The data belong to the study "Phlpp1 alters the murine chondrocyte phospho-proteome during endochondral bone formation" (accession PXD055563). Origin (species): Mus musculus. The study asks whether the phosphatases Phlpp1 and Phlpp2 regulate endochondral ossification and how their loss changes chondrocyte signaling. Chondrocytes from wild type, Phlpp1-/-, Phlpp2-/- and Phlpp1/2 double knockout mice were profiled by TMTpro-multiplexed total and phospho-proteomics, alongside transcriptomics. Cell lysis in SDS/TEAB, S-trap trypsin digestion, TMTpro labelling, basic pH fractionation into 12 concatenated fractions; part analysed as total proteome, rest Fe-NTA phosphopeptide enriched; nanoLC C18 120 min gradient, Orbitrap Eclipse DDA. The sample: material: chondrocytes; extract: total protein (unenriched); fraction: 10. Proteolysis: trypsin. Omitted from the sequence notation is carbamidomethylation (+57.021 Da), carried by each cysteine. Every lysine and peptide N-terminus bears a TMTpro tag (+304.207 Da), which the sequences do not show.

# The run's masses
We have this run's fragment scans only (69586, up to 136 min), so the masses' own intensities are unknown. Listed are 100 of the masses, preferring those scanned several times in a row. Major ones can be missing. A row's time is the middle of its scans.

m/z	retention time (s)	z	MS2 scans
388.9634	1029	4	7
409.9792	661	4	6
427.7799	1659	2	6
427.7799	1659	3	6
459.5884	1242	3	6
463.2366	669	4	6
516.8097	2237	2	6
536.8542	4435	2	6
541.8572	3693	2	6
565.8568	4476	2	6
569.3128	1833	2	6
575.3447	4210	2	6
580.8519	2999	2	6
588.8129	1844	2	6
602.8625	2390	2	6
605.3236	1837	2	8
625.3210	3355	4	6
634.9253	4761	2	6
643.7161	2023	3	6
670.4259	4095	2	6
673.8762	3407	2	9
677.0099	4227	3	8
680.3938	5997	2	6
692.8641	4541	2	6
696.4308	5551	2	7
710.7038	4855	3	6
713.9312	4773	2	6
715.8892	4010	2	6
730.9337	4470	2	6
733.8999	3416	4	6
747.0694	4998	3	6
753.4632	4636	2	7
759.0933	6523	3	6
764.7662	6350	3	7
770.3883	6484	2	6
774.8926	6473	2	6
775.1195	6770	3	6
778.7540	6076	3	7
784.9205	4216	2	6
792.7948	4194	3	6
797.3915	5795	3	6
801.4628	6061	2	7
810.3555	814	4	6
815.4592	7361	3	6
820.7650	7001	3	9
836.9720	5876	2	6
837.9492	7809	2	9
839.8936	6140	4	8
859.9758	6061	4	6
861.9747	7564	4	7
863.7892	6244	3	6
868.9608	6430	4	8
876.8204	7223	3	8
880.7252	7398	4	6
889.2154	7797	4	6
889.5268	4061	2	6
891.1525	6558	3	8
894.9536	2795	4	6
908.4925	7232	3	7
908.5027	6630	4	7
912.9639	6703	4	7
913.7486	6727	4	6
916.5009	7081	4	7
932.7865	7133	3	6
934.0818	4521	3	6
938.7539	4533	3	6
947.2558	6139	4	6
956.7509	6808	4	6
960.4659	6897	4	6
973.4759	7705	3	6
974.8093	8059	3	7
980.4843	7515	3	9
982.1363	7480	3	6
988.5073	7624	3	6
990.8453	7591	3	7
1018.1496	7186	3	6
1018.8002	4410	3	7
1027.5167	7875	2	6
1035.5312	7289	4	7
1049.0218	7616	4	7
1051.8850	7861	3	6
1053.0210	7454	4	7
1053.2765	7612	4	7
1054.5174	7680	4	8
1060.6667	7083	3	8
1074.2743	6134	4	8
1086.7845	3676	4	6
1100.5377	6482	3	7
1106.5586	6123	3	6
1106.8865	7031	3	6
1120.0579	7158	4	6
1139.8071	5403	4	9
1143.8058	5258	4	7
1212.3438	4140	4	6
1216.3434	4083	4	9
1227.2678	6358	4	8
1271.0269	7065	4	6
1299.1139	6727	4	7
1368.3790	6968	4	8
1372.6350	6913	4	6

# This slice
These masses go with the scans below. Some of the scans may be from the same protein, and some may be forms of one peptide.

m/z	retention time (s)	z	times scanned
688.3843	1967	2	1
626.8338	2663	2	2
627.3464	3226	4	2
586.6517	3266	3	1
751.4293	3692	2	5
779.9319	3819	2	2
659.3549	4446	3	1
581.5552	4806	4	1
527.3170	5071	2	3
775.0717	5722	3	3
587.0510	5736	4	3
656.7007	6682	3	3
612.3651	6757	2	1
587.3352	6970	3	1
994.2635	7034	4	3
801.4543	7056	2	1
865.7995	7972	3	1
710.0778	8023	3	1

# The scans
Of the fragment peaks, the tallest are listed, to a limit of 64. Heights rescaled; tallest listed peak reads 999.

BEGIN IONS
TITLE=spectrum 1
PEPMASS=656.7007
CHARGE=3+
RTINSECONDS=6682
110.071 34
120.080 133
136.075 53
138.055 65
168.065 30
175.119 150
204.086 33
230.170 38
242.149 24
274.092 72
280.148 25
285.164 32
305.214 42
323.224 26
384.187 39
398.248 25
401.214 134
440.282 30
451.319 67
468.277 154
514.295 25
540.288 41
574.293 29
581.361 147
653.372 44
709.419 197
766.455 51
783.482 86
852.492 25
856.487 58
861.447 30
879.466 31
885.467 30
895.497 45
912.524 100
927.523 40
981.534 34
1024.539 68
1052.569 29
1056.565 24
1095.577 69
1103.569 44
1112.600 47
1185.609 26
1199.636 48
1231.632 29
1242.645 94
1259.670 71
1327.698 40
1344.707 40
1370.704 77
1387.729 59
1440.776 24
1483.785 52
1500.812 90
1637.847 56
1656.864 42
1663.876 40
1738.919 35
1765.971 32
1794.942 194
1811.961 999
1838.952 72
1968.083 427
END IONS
What it could be:
1) YLQFAEELIRPER - almost certain, 99%
Protein: DNA replication licensing factor MCM6 (Mcm6, P97311)
Peak identities:
175.12 y1
401.21 y3
783.48 y6
912.52 y7
1112.60 y9
1259.67 y10
1387.73 y11
1500.81 y12
468.28 b1
581.36 b2
709.42 b3
856.49 b4
927.52 b5
1056.57 b6
1185.61 b7
384.19 y3-NH3
540.29 y4-NH3
653.37 y5-NH3
766.46 y6-NH3
895.50 y7-NH3
1024.54 y8-NH3
1095.58 y9-NH3
1242.65 y10-NH3
1370.70 y11-NH3
1483.79 y12-NH3
440.28 a1
1968.08 p
242.15 internal LQ
120.08 F immonium
136.08 Y immonium
305.21 whole tag

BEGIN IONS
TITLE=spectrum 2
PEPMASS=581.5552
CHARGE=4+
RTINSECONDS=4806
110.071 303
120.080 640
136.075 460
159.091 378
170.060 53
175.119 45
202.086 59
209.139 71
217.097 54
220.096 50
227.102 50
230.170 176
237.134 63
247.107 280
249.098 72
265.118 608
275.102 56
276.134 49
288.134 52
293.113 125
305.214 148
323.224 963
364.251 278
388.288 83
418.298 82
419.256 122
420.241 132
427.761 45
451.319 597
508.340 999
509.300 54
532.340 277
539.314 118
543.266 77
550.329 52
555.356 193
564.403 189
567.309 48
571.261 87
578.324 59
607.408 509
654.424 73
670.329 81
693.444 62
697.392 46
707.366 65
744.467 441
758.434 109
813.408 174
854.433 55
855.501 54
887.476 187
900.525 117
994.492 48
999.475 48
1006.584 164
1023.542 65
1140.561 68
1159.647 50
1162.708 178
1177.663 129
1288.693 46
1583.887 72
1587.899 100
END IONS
What it could be:
1) EYFSWEGTFQHVGK - highly likely, 90%
Protein: Elongation factor 1-gamma (Eef1g, Q9D8N0)
Peak identities:
451.32 y1
508.34 y2
607.41 y3
744.47 y4
1177.66 y8
855.50 y5-NH3
1159.65 y8-H2O
1288.69 y9-H2O
813.41 b4-H2O
209.14 internal HV-CO
237.13 internal HV
276.13 internal FQ
110.07 H immonium
120.08 F immonium
136.08 Y immonium
159.09 W immonium
305.21 whole tag

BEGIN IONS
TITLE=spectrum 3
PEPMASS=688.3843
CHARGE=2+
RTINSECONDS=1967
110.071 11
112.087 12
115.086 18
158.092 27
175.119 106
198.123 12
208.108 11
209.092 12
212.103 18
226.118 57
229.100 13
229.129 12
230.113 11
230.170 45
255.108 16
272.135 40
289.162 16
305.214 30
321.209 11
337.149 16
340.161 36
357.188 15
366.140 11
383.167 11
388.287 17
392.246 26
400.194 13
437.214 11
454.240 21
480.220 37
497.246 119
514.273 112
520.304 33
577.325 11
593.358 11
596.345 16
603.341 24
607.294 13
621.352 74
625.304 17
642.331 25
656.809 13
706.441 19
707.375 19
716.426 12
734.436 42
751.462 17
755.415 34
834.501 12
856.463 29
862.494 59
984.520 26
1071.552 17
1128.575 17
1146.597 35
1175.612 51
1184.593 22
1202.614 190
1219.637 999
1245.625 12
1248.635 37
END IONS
What it could be:
1) SQTLQPQNR - almost certain, 99%
Protein: Serine/threonine-protein phosphatase 4 regulatory subunit 3A (Ppp4r3a, Q6P2K6) (or a close relative)
Peak identities:
175.12 y1
289.16 y2
514.27 y4
642.33 y5
755.42 y6
856.46 y7
984.52 y8
392.25 b1
520.30 b2
621.35 b3
734.44 b4
862.49 b5
158.09 y1-NH3
272.14 y2-NH3
400.19 y3-NH3
497.25 y4-NH3
625.30 y5-NH3
603.34 b3-H2O
716.43 b4-H2O
593.36 a3
706.44 a4
834.50 a5
340.16 internal PQN
112.09 R-NH3 immonium
305.21 whole tag

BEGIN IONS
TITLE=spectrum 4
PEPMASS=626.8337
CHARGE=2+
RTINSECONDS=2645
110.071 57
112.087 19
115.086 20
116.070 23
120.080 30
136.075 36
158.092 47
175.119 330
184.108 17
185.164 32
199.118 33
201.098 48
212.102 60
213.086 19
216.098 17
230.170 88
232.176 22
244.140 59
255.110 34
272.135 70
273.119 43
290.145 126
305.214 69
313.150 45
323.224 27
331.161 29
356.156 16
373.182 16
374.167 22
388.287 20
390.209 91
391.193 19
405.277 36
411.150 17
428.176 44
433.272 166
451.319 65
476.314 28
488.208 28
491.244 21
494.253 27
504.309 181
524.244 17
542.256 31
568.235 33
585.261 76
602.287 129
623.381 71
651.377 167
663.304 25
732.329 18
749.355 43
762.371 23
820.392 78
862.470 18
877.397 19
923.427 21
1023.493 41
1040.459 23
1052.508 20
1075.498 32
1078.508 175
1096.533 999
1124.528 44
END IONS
What it could be:
1) QAFPNTN[+0.9840]R - almost certain, 99%
Protein: Elongation factor 1-gamma (Eef1g, Q9D8N0)
Peak identities:
175.12 y1
290.15 y2
391.19 y3
602.29 y5
749.36 y6
820.39 y7
433.27 b1
504.31 b2
651.38 b3
862.47 b5
158.09 y1-NH3
272.14 y2-H2O
273.12 y2-NH3
373.18 y3-H2O
374.17 y3-NH3
488.21 y4-NH3
585.26 y5-NH3
732.33 y6-NH3
405.28 a1
476.31 a2
623.38 a3
313.15 internal PNT
428.18 internal PNTN[+0.9840]
112.09 R-NH3 immonium
120.08 F immonium
305.21 whole tag

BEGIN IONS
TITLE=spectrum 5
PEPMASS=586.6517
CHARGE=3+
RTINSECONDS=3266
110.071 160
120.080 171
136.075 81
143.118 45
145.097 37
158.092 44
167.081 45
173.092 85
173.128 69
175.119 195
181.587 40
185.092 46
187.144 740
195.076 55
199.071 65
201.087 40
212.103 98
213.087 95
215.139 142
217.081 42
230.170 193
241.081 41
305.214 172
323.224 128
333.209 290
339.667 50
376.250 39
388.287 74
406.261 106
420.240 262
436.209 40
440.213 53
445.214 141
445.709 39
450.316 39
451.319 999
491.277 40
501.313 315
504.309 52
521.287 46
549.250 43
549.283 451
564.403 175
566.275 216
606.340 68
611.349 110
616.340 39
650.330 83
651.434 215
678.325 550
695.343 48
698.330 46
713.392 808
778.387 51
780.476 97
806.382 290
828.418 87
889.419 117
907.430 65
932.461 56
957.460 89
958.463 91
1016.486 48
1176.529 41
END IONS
What it could be:
1) DEEQTAESIK - almost certain, 99%
Protein: DNA replication licensing factor MCM6 (Mcm6, P97311)
Peak identities:
451.32 y1
564.40 y2
651.43 y3
780.48 y4
420.24 b1
549.28 b2
678.33 b3
806.38 b4
907.43 b5
889.42 b5-H2O
1176.53 b8-H2O
521.29 a2
650.33 a3
778.39 a4
305.21 whole tag

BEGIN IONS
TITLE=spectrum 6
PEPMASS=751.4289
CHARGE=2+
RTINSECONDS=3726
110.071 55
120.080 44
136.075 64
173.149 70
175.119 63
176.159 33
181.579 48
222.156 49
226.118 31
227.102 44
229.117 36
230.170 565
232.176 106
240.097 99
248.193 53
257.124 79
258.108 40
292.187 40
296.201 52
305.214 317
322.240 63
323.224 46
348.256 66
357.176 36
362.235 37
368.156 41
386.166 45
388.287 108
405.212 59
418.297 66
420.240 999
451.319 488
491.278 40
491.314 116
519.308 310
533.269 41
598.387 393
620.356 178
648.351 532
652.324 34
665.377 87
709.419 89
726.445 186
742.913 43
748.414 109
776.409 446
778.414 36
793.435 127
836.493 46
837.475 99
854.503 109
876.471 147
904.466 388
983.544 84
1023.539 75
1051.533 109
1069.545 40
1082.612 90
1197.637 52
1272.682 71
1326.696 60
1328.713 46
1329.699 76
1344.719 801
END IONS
What it could be:
1) DVEQQFK - almost certain, 99%
Protein: DNA replication licensing factor MCM6 (Mcm6, P97311)
Peak identities:
451.32 y1
598.39 y2
726.45 y3
854.50 y4
983.54 y5
1082.61 y6
420.24 b1
519.31 b2
648.35 b3
776.41 b4
904.47 b5
1051.53 b6
709.42 y3-NH3
836.49 y4-H2O
837.48 y4-NH3
491.31 a2
620.36 a3
748.41 a4
876.47 a5
1023.54 a6
742.91 p-NH3++
229.12 internal VE
240.10 internal EQ-H2O
257.12 internal QQ
258.11 internal EQ
357.18 internal VEQ
368.16 internal EQQ-H2O
386.17 internal EQQ
120.08 F immonium
305.21 whole tag

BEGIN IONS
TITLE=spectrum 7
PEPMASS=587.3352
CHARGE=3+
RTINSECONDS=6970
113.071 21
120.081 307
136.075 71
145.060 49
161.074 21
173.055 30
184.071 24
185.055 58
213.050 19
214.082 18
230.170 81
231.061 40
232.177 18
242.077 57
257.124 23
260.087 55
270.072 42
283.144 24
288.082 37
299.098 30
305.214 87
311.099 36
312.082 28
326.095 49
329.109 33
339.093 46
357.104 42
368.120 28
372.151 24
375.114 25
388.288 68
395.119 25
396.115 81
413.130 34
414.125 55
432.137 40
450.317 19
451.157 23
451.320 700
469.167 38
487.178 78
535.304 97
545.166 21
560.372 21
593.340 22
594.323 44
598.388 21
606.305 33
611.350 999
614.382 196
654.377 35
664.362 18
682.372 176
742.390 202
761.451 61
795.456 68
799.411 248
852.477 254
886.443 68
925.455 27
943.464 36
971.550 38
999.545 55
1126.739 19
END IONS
What it could be:
1) TEFLGFFYK - almost certain, 99%
Protein: Serine/threonine-protein phosphatase 4 regulatory subunit 3A (Ppp4r3a, Q6P2K6)
Peak identities:
451.32 y1
614.38 y2
761.45 y3
535.30 b2
682.37 b3
795.46 b4
852.48 b5
999.55 b6
664.36 b3-H2O
654.38 a3
971.55 a6
120.08 F immonium
136.08 Y immonium
305.21 whole tag

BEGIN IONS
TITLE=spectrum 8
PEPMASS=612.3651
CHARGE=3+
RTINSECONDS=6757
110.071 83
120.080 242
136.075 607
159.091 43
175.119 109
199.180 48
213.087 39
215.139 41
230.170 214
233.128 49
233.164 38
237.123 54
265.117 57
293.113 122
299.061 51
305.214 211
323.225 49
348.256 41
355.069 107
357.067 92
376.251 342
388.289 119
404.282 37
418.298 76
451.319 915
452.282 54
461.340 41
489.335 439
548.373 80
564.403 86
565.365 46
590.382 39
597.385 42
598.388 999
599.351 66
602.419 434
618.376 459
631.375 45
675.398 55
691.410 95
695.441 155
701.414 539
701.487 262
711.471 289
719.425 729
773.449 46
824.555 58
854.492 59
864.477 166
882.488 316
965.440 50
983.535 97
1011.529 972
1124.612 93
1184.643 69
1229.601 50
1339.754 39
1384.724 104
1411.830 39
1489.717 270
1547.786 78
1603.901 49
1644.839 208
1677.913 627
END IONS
What it could be:
1) ALETYEIIFK - almost certain, 99%
Protein: Protein DOP1A (Dop1a, Q8BL99) (or a close relative)
Peak identities:
451.32 y1
598.39 y2
711.47 y3
824.56 y4
376.25 b1
489.34 b2
618.38 b3
719.43 b4
882.49 b5
1011.53 b6
1124.61 b7
701.41 b4-H2O
864.48 b5-H2O
348.26 a1
461.34 a2
590.38 a3
854.49 a5
983.54 a6
237.12 internal TY-CO
265.12 internal TY
293.11 internal YE
120.08 F immonium
136.08 Y immonium
305.21 whole tag

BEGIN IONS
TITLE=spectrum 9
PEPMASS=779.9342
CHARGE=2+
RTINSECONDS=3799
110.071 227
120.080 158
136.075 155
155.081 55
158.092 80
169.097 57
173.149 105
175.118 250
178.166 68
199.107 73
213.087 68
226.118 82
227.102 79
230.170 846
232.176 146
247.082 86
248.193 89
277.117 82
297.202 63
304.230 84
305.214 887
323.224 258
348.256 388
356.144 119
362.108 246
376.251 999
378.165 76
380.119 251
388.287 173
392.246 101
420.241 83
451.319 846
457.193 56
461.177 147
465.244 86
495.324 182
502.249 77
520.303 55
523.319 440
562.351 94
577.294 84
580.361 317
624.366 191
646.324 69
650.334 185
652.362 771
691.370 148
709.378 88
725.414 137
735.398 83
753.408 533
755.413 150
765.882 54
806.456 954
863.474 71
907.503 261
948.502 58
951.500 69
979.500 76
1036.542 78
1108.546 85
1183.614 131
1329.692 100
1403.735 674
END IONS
What it could be:
1) AFETPEEK - almost certain, 99%
Protein: Splicing factor Cactin (Cactin, Q9CS00)
Peak identities:
451.32 y1
580.36 y2
806.46 y4
907.50 y5
1036.54 y6
1183.61 y7
376.25 b1
523.32 b2
652.36 b3
753.41 b4
979.50 b6
1108.55 b7
562.35 y2-H2O
735.40 b4-H2O
348.26 a1
495.32 a2
624.37 a3
725.41 a4
199.11 internal TP
227.10 internal PE
277.12 internal FE
356.14 internal PEE
378.17 internal FET
457.19 internal ETPE
120.08 F immonium
305.21 whole tag

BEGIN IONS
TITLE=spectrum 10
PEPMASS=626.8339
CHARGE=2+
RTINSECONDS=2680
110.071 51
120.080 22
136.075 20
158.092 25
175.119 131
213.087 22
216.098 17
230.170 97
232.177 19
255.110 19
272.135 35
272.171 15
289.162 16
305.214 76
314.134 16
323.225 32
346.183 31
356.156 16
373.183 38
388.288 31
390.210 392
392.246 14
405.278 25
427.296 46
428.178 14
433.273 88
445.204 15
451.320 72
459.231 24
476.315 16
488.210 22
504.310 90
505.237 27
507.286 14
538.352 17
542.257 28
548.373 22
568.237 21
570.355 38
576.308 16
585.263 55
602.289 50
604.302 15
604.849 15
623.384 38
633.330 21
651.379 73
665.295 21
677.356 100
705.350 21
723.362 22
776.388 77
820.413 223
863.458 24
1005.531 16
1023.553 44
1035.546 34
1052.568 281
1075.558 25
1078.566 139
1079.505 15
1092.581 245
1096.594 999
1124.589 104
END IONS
Same precursor as scan 4. A modification may sit on another residue here, which would move the fragments between the two sites. Recurring here: scan 4's b1, b2, b3, y1 and y5.
What it could be:
1) QAFPN[+0.9840]TNR - almost certain, 99%
Protein: Elongation factor 1-gamma (Eef1g, Q9D8N0)
Peak identities:
175.12 y1
289.16 y2
390.21 y3
505.24 y4
602.29 y5
433.27 b1
504.31 b2
651.38 b3
863.46 b5
158.09 y1-NH3
272.14 y2-NH3
373.18 y3-NH3
488.21 y4-NH3
585.26 y5-NH3
405.28 a1
476.32 a2
623.38 a3
314.13 internal PN[+0.9840]T
428.18 internal PN[+0.9840]TN
120.08 F immonium
305.21 whole tag

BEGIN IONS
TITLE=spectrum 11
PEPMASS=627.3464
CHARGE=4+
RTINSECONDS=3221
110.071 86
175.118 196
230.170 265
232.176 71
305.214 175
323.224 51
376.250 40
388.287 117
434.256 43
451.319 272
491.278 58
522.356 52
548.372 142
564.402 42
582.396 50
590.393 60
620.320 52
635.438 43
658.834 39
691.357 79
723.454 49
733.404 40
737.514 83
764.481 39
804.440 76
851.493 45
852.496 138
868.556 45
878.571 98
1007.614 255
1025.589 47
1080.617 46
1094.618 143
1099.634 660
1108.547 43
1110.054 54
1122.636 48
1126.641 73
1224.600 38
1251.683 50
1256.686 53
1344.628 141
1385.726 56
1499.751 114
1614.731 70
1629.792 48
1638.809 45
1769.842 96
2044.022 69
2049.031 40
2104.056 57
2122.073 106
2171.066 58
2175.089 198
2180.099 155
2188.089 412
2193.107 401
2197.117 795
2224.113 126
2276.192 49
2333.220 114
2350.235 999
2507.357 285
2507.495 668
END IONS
What it could be:
1) KMEEEEDESALKR - highly likely, 90%
Protein: DNA replication licensing factor MCM6 (Mcm6, P97311)
Peak identities:
175.12 y1
878.57 y5
1007.61 y6
1122.64 y7
1251.68 y8
1638.81 y11
1769.84 y12
737.51 b1
868.56 b2
1126.64 b4
1499.75 b7
590.39 y2-NH3
305.21 whole tag

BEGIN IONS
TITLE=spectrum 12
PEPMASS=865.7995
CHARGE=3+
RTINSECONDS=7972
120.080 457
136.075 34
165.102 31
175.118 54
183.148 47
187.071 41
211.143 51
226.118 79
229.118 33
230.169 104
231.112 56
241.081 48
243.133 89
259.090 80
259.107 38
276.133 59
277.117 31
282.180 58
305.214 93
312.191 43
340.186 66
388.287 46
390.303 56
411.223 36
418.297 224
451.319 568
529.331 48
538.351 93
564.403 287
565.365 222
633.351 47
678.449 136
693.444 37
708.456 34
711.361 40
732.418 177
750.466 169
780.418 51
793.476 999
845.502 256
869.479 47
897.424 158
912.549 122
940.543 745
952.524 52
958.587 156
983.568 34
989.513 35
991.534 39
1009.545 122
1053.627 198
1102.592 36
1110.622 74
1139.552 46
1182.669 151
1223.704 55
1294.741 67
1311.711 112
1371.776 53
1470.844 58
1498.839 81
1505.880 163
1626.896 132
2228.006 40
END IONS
What it could be:
1) LFLDFLEEFQGSDGEIK - almost certain, 99%
Protein: DNA replication licensing factor MCM6 (Mcm6, P97311)
Peak identities:
451.32 y1
564.40 y2
693.44 y3
750.47 y4
952.52 y6
1009.55 y7
418.30 b1
565.37 b2
678.45 b3
793.48 b4
940.54 b5
1053.63 b6
1182.67 b7
1311.71 b8
991.53 y7-H2O
390.30 a1
912.55 a5
187.07 internal GE
229.12 internal LD
241.08 internal EE-H2O
243.13 internal LE
259.09 internal EE
259.11 internal EF-H2O
276.13 internal FQ
277.12 internal EF
120.08 F immonium
305.21 whole tag

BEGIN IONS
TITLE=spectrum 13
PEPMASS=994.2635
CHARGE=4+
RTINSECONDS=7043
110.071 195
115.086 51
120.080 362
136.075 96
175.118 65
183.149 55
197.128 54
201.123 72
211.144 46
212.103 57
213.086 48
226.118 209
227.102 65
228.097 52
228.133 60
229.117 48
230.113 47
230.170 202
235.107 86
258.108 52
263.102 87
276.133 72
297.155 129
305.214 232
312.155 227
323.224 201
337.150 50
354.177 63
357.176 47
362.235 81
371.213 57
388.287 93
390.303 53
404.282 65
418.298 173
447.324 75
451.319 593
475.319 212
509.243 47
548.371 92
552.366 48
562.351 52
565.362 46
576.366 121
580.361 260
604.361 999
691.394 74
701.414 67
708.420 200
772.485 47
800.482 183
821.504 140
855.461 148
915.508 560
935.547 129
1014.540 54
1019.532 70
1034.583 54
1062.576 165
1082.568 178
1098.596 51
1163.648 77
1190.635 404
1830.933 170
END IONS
What it could be:
1) GLEPVDFQPQAGFAADGVESGTVFSDINLQEK - highly likely, 90%
Protein: CXXC motif containing zinc binding protein (Czib, Q8BHG2)
Peak identities:
451.32 y1
580.36 y2
708.42 y3
821.50 y4
935.55 y5
1163.65 y7
362.24 b1
475.32 b2
604.36 b3
701.41 b4
800.48 b5
915.51 b6
1062.58 b7
1190.64 b8
562.35 y2-H2O
691.39 y3-NH3
447.32 a2
576.37 a3
772.49 a5
1034.58 a7
197.13 internal PV
201.12 internal TV
226.12 internal QP
227.10 internal EP
228.13 internal IN
229.12 internal VE
230.11 internal QE-CO
235.11 internal FS
258.11 internal QE
263.10 internal DF
276.13 internal FQ
297.16 internal PQA
312.16 internal PVD
354.18 internal QPQ
120.08 F immonium
305.21 whole tag

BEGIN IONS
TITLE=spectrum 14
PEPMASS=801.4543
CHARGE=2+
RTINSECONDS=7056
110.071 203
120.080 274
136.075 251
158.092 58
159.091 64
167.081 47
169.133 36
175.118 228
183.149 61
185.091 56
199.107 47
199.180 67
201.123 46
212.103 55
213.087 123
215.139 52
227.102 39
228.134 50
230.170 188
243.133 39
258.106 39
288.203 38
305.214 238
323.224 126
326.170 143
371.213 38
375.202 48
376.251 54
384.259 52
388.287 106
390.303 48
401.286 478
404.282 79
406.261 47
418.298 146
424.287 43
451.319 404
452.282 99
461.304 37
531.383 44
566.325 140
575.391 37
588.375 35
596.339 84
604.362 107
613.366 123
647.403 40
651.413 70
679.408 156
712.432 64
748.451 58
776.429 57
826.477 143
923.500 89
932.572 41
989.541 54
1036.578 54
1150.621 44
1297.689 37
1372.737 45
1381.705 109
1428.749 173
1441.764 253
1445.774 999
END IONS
What it could be:
1) FNIFYPDLIR - almost certain, 99%
Protein: Splicing factor Cactin (Cactin, Q9CS00)
Peak identities:
175.12 y1
288.20 y2
401.29 y3
613.37 y5
776.43 y6
923.50 y7
1036.58 y8
1150.62 y9
452.28 b1
566.33 b2
679.41 b3
826.48 b4
989.54 b5
158.09 y1-NH3
384.26 y3-NH3
596.34 y5-NH3
424.29 a1
651.41 a3
326.17 internal PDL
375.20 internal NIF
120.08 F immonium
136.08 Y immonium
305.21 whole tag

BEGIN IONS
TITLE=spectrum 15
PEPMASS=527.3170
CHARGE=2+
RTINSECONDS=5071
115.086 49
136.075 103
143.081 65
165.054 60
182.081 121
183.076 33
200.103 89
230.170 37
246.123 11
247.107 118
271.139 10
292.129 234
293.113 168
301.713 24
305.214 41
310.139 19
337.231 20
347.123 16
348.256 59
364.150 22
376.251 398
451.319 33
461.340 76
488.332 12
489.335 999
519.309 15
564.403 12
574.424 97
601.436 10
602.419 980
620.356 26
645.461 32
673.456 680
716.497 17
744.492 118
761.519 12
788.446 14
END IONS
What it could be:
1) ALIAAQY - almost certain, 99%
Protein: Elongation factor 1-gamma (Eef1g, Q9D8N0)
Peak identities:
182.08 y1
310.14 y2
376.25 b1
489.34 b2
602.42 b3
673.46 b4
744.49 b5
292.13 y2-H2O
293.11 y2-NH3
364.15 y3-NH3
348.26 a1
461.34 a2
574.42 a3
645.46 a4
716.50 a5
115.09 internal AA-CO
143.08 internal AA
200.10 internal AQ
271.14 internal AAQ
136.08 Y immonium
305.21 whole tag

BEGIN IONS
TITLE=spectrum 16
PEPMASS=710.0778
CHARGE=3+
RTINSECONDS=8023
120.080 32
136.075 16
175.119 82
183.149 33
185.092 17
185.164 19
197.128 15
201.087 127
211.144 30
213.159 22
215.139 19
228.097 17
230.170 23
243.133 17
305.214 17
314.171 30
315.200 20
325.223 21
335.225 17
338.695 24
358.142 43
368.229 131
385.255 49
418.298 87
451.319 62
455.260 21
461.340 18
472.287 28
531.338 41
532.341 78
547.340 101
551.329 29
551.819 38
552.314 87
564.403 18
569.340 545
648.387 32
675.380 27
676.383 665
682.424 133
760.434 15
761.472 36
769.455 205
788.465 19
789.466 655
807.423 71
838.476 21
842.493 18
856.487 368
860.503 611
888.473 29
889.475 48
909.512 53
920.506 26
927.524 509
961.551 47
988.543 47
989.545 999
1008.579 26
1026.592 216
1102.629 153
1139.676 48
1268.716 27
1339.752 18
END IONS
What it could be:
1) LEEIAELVASSLPSPLR - almost certain, 99%
Protein: Serine/threonine-protein phosphatase 4 regulatory subunit 3A (Ppp4r3a, Q6P2K6)
Peak identities:
175.12 y1
385.26 y3
472.29 y4
569.34 y5
682.42 y6
769.46 y7
856.49 y8
927.52 y9
1026.59 y10
1139.68 y11
1268.72 y12
1339.75 y13
418.30 b1
547.34 b2
676.38 b3
789.47 b4
860.50 b5
989.55 b6
1102.63 b7
368.23 y3-NH3
455.26 y4-NH3
551.33 y5-H2O
552.31 y5-NH3
838.48 y8-H2O
909.51 y9-H2O
1008.58 y10-H2O
842.49 b5-H2O
648.39 a3
761.47 a4
961.55 a6
183.15 internal LP-CO
185.09 internal PS
185.16 internal LV-CO
201.09 internal AE
211.14 internal LP
213.16 internal LV
215.14 internal EI-CO
243.13 internal EI
314.17 internal EIA
305.21 whole tag

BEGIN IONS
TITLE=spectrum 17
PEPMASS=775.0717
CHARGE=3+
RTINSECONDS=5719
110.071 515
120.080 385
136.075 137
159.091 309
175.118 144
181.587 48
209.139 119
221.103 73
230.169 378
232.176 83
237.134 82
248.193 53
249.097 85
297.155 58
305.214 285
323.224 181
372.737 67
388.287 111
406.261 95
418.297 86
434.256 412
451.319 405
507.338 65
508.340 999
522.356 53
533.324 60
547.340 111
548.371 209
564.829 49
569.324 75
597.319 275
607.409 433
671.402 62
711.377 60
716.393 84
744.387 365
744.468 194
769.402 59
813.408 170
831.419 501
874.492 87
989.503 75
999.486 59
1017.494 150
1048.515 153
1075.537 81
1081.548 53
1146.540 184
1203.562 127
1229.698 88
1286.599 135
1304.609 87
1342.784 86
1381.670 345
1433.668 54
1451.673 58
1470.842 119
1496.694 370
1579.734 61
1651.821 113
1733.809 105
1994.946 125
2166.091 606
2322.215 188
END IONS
The same neutral mass as scan 2, in a different charge state, but 15 min later. The peaks in common include that scan's y1, y2, y3 and y4.
What it could be:
1) EYFSWEGTFQHVGK - almost certain, 99%
Protein: Elongation factor 1-gamma (Eef1g, Q9D8N0)
Peak identities:
451.32 y1
508.34 y2
607.41 y3
744.47 y4
372.74 y4++
434.26 b1
597.32 b2
744.39 b3
831.42 b4
1017.49 b5
1146.54 b6
1203.56 b7
1304.61 b8
1451.67 b9
1579.73 b10
813.41 b4-H2O
999.49 b5-H2O
1286.60 b8-H2O
1433.67 b9-H2O
406.26 a1
569.32 a2
716.39 a3
989.50 a5
209.14 internal HV-CO
237.13 internal HV
110.07 H immonium
120.08 F immonium
136.08 Y immonium
159.09 W immonium
305.21 whole tag

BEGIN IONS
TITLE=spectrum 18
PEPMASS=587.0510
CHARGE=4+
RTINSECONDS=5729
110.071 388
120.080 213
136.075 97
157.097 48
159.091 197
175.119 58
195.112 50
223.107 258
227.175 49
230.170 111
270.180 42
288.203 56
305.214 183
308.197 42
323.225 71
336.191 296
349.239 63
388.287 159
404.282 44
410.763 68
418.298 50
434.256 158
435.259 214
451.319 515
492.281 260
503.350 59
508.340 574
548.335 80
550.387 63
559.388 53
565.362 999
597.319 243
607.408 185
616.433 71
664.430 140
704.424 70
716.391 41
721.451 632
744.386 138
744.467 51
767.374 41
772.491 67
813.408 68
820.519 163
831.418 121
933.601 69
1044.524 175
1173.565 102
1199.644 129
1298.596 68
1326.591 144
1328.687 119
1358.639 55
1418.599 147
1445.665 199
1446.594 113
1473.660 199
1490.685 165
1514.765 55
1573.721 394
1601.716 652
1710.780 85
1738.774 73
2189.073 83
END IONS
Relative to scan 17, this peptide measures about 21.98 Da heavier. Recurring here: that scan's b1, b2, b3, b4, y1, y2, y3 and y4. Moved by the same mass: scan 17's b8 to 1326.59, b9 to 1473.66, b10 to 1601.72.
What it could be:
1) EYFSWEGTFQHVGK, carrying a sodium ion in place of a proton (+21.982 Da) at an undetermined site - highly likely, 90%
Protein: Elongation factor 1-gamma (Eef1g, Q9D8N0)
Peak identities:
451.32 y1
508.34 y2
607.41 y3
744.47 y4
1328.69 y9
1514.77 y10
434.26 b1
597.32 b2
744.39 b3
831.42 b4
1326.59 b8
1473.66 b9
1601.72 b10
1738.77 b11
813.41 b4-H2O
716.39 a3
1298.60 a8
1445.67 a9
1573.72 a10
1710.78 a11
157.10 internal VG
110.07 H immonium
120.08 F immonium
136.08 Y immonium
159.09 W immonium
305.21 whole tag

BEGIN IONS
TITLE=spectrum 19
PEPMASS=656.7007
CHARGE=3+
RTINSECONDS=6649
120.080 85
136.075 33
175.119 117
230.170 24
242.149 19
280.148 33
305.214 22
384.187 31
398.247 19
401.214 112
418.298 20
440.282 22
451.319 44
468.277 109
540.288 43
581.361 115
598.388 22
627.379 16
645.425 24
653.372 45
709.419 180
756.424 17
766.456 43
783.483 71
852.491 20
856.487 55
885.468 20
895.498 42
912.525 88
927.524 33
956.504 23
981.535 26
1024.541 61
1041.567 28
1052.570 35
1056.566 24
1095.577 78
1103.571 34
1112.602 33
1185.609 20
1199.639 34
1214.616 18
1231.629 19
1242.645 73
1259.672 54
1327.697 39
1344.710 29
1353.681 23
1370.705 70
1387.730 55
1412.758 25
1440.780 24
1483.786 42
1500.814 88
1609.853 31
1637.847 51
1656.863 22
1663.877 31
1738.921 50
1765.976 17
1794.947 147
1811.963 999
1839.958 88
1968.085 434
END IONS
Same precursor as scan 1. The peaks in common include that scan's y1, y3, y6, y7, y9, y10, y11 and y12.
What it could be:
1) YLQFAEELIRPER - almost certain, 99%
Protein: DNA replication licensing factor MCM6 (Mcm6, P97311)
Peak identities:
175.12 y1
401.21 y3
783.48 y6
912.53 y7
1041.57 y8
1112.60 y9
1259.67 y10
1387.73 y11
1500.81 y12
468.28 b1
581.36 b2
709.42 b3
856.49 b4
927.52 b5
1056.57 b6
1185.61 b7
384.19 y3-NH3
540.29 y4-NH3
653.37 y5-NH3
766.46 y6-NH3
895.50 y7-NH3
1024.54 y8-NH3
1095.58 y9-NH3
1242.65 y10-NH3
1370.71 y11-NH3
1483.79 y12-NH3
440.28 a1
1968.09 p
242.15 internal LQ
120.08 F immonium
136.08 Y immonium
305.21 whole tag

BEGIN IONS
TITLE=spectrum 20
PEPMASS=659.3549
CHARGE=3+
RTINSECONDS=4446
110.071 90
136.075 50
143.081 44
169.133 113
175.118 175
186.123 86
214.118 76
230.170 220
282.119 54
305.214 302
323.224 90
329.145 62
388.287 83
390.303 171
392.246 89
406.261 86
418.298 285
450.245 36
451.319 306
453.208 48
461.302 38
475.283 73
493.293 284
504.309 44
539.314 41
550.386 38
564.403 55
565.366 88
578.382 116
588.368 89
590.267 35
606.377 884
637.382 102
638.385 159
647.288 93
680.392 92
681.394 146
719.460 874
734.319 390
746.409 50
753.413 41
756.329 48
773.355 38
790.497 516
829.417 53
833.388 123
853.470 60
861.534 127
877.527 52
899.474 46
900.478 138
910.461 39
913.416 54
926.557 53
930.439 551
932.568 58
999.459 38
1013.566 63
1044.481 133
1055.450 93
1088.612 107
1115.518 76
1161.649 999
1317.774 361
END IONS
What it could be:
1) TSILAAANPVSGHYDR - almost certain, 99%
Protein: DNA replication licensing factor MCM6 (Mcm6, P97311)
Peak identities:
175.12 y1
453.21 y3
590.27 y4
647.29 y5
734.32 y6
833.39 y7
930.44 y8
1044.48 y9
1115.52 y10
406.26 b1
493.29 b2
606.38 b3
719.46 b4
790.50 b5
861.53 b6
932.57 b7
913.42 y8-NH3
475.28 b2-H2O
588.37 b3-H2O
578.38 a3
143.08 internal AA
214.12 internal AAA
282.12 internal SGH
110.07 H immonium
136.08 Y immonium
305.21 whole tag

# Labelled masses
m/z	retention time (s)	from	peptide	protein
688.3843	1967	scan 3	SQTLQPQNR	Ppp4r3a (or a close relative)
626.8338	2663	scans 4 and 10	QAFPN[+0.9840]TNR	Eef1g
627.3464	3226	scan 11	KMEEEEDESALKR	Mcm6
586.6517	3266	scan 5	DEEQTAESIK	Mcm6
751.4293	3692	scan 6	DVEQQFK	Mcm6
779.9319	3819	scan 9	AFETPEEK	Cactin
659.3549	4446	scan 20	TSILAAANPVSGHYDR	Mcm6
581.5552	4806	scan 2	EYFSWEGTFQHVGK	Eef1g
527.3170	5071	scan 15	ALIAAQY	Eef1g
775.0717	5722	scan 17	EYFSWEGTFQHVGK	Eef1g
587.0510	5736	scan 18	EYFSWEGTFQHVGK + a sodium ion in place of a proton (+21.982 Da) (site open)	Eef1g
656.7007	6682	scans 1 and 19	YLQFAEELIRPER	Mcm6
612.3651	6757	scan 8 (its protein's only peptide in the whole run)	ALETYEIIFK	Dop1a (or a close relative) (rests on one peptide)
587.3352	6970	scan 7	TEFLGFFYK	Ppp4r3a
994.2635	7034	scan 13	GLEPVDFQPQAGFAADGVESGTVFSDINLQEK	Czib
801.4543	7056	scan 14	FNIFYPDLIR	Cactin
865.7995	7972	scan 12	LFLDFLEEFQGSDGEIK	Mcm6
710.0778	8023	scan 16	LEEIAELVASSLPSPLR	Ppp4r3a

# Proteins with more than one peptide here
- Scans 1, 5, 6, 11, 12, 19 and 20: 6 peptides of DNA replication licensing factor MCM6 (Mcm6, P97311). These scans cover residues 29-58, 167-173, 317-326, 497-512 and 733-745 of its 821 residues.
- Scans 2, 4, 10, 15, 17 and 18: 3 peptides of Elongation factor 1-gamma (Eef1g, Q9D8N0). These scans cover residues 18-24, 182-189 and 415-428 of its 437 residues.
- Scans 3, 7 and 16: 3 peptides of Serine/threonine-protein phosphatase 4 regulatory subunit 3A (Ppp4r3a, Q6P2K6). These scans cover residues 140-156, 342-350 and 458-466 of its 820 residues. 1 of the peptides could also come from a close relative.
- Scans 9 and 14: 2 peptides of Splicing factor Cactin (Cactin, Q9CS00). These scans cover residues 181-188 and 692-701 of its 772 residues.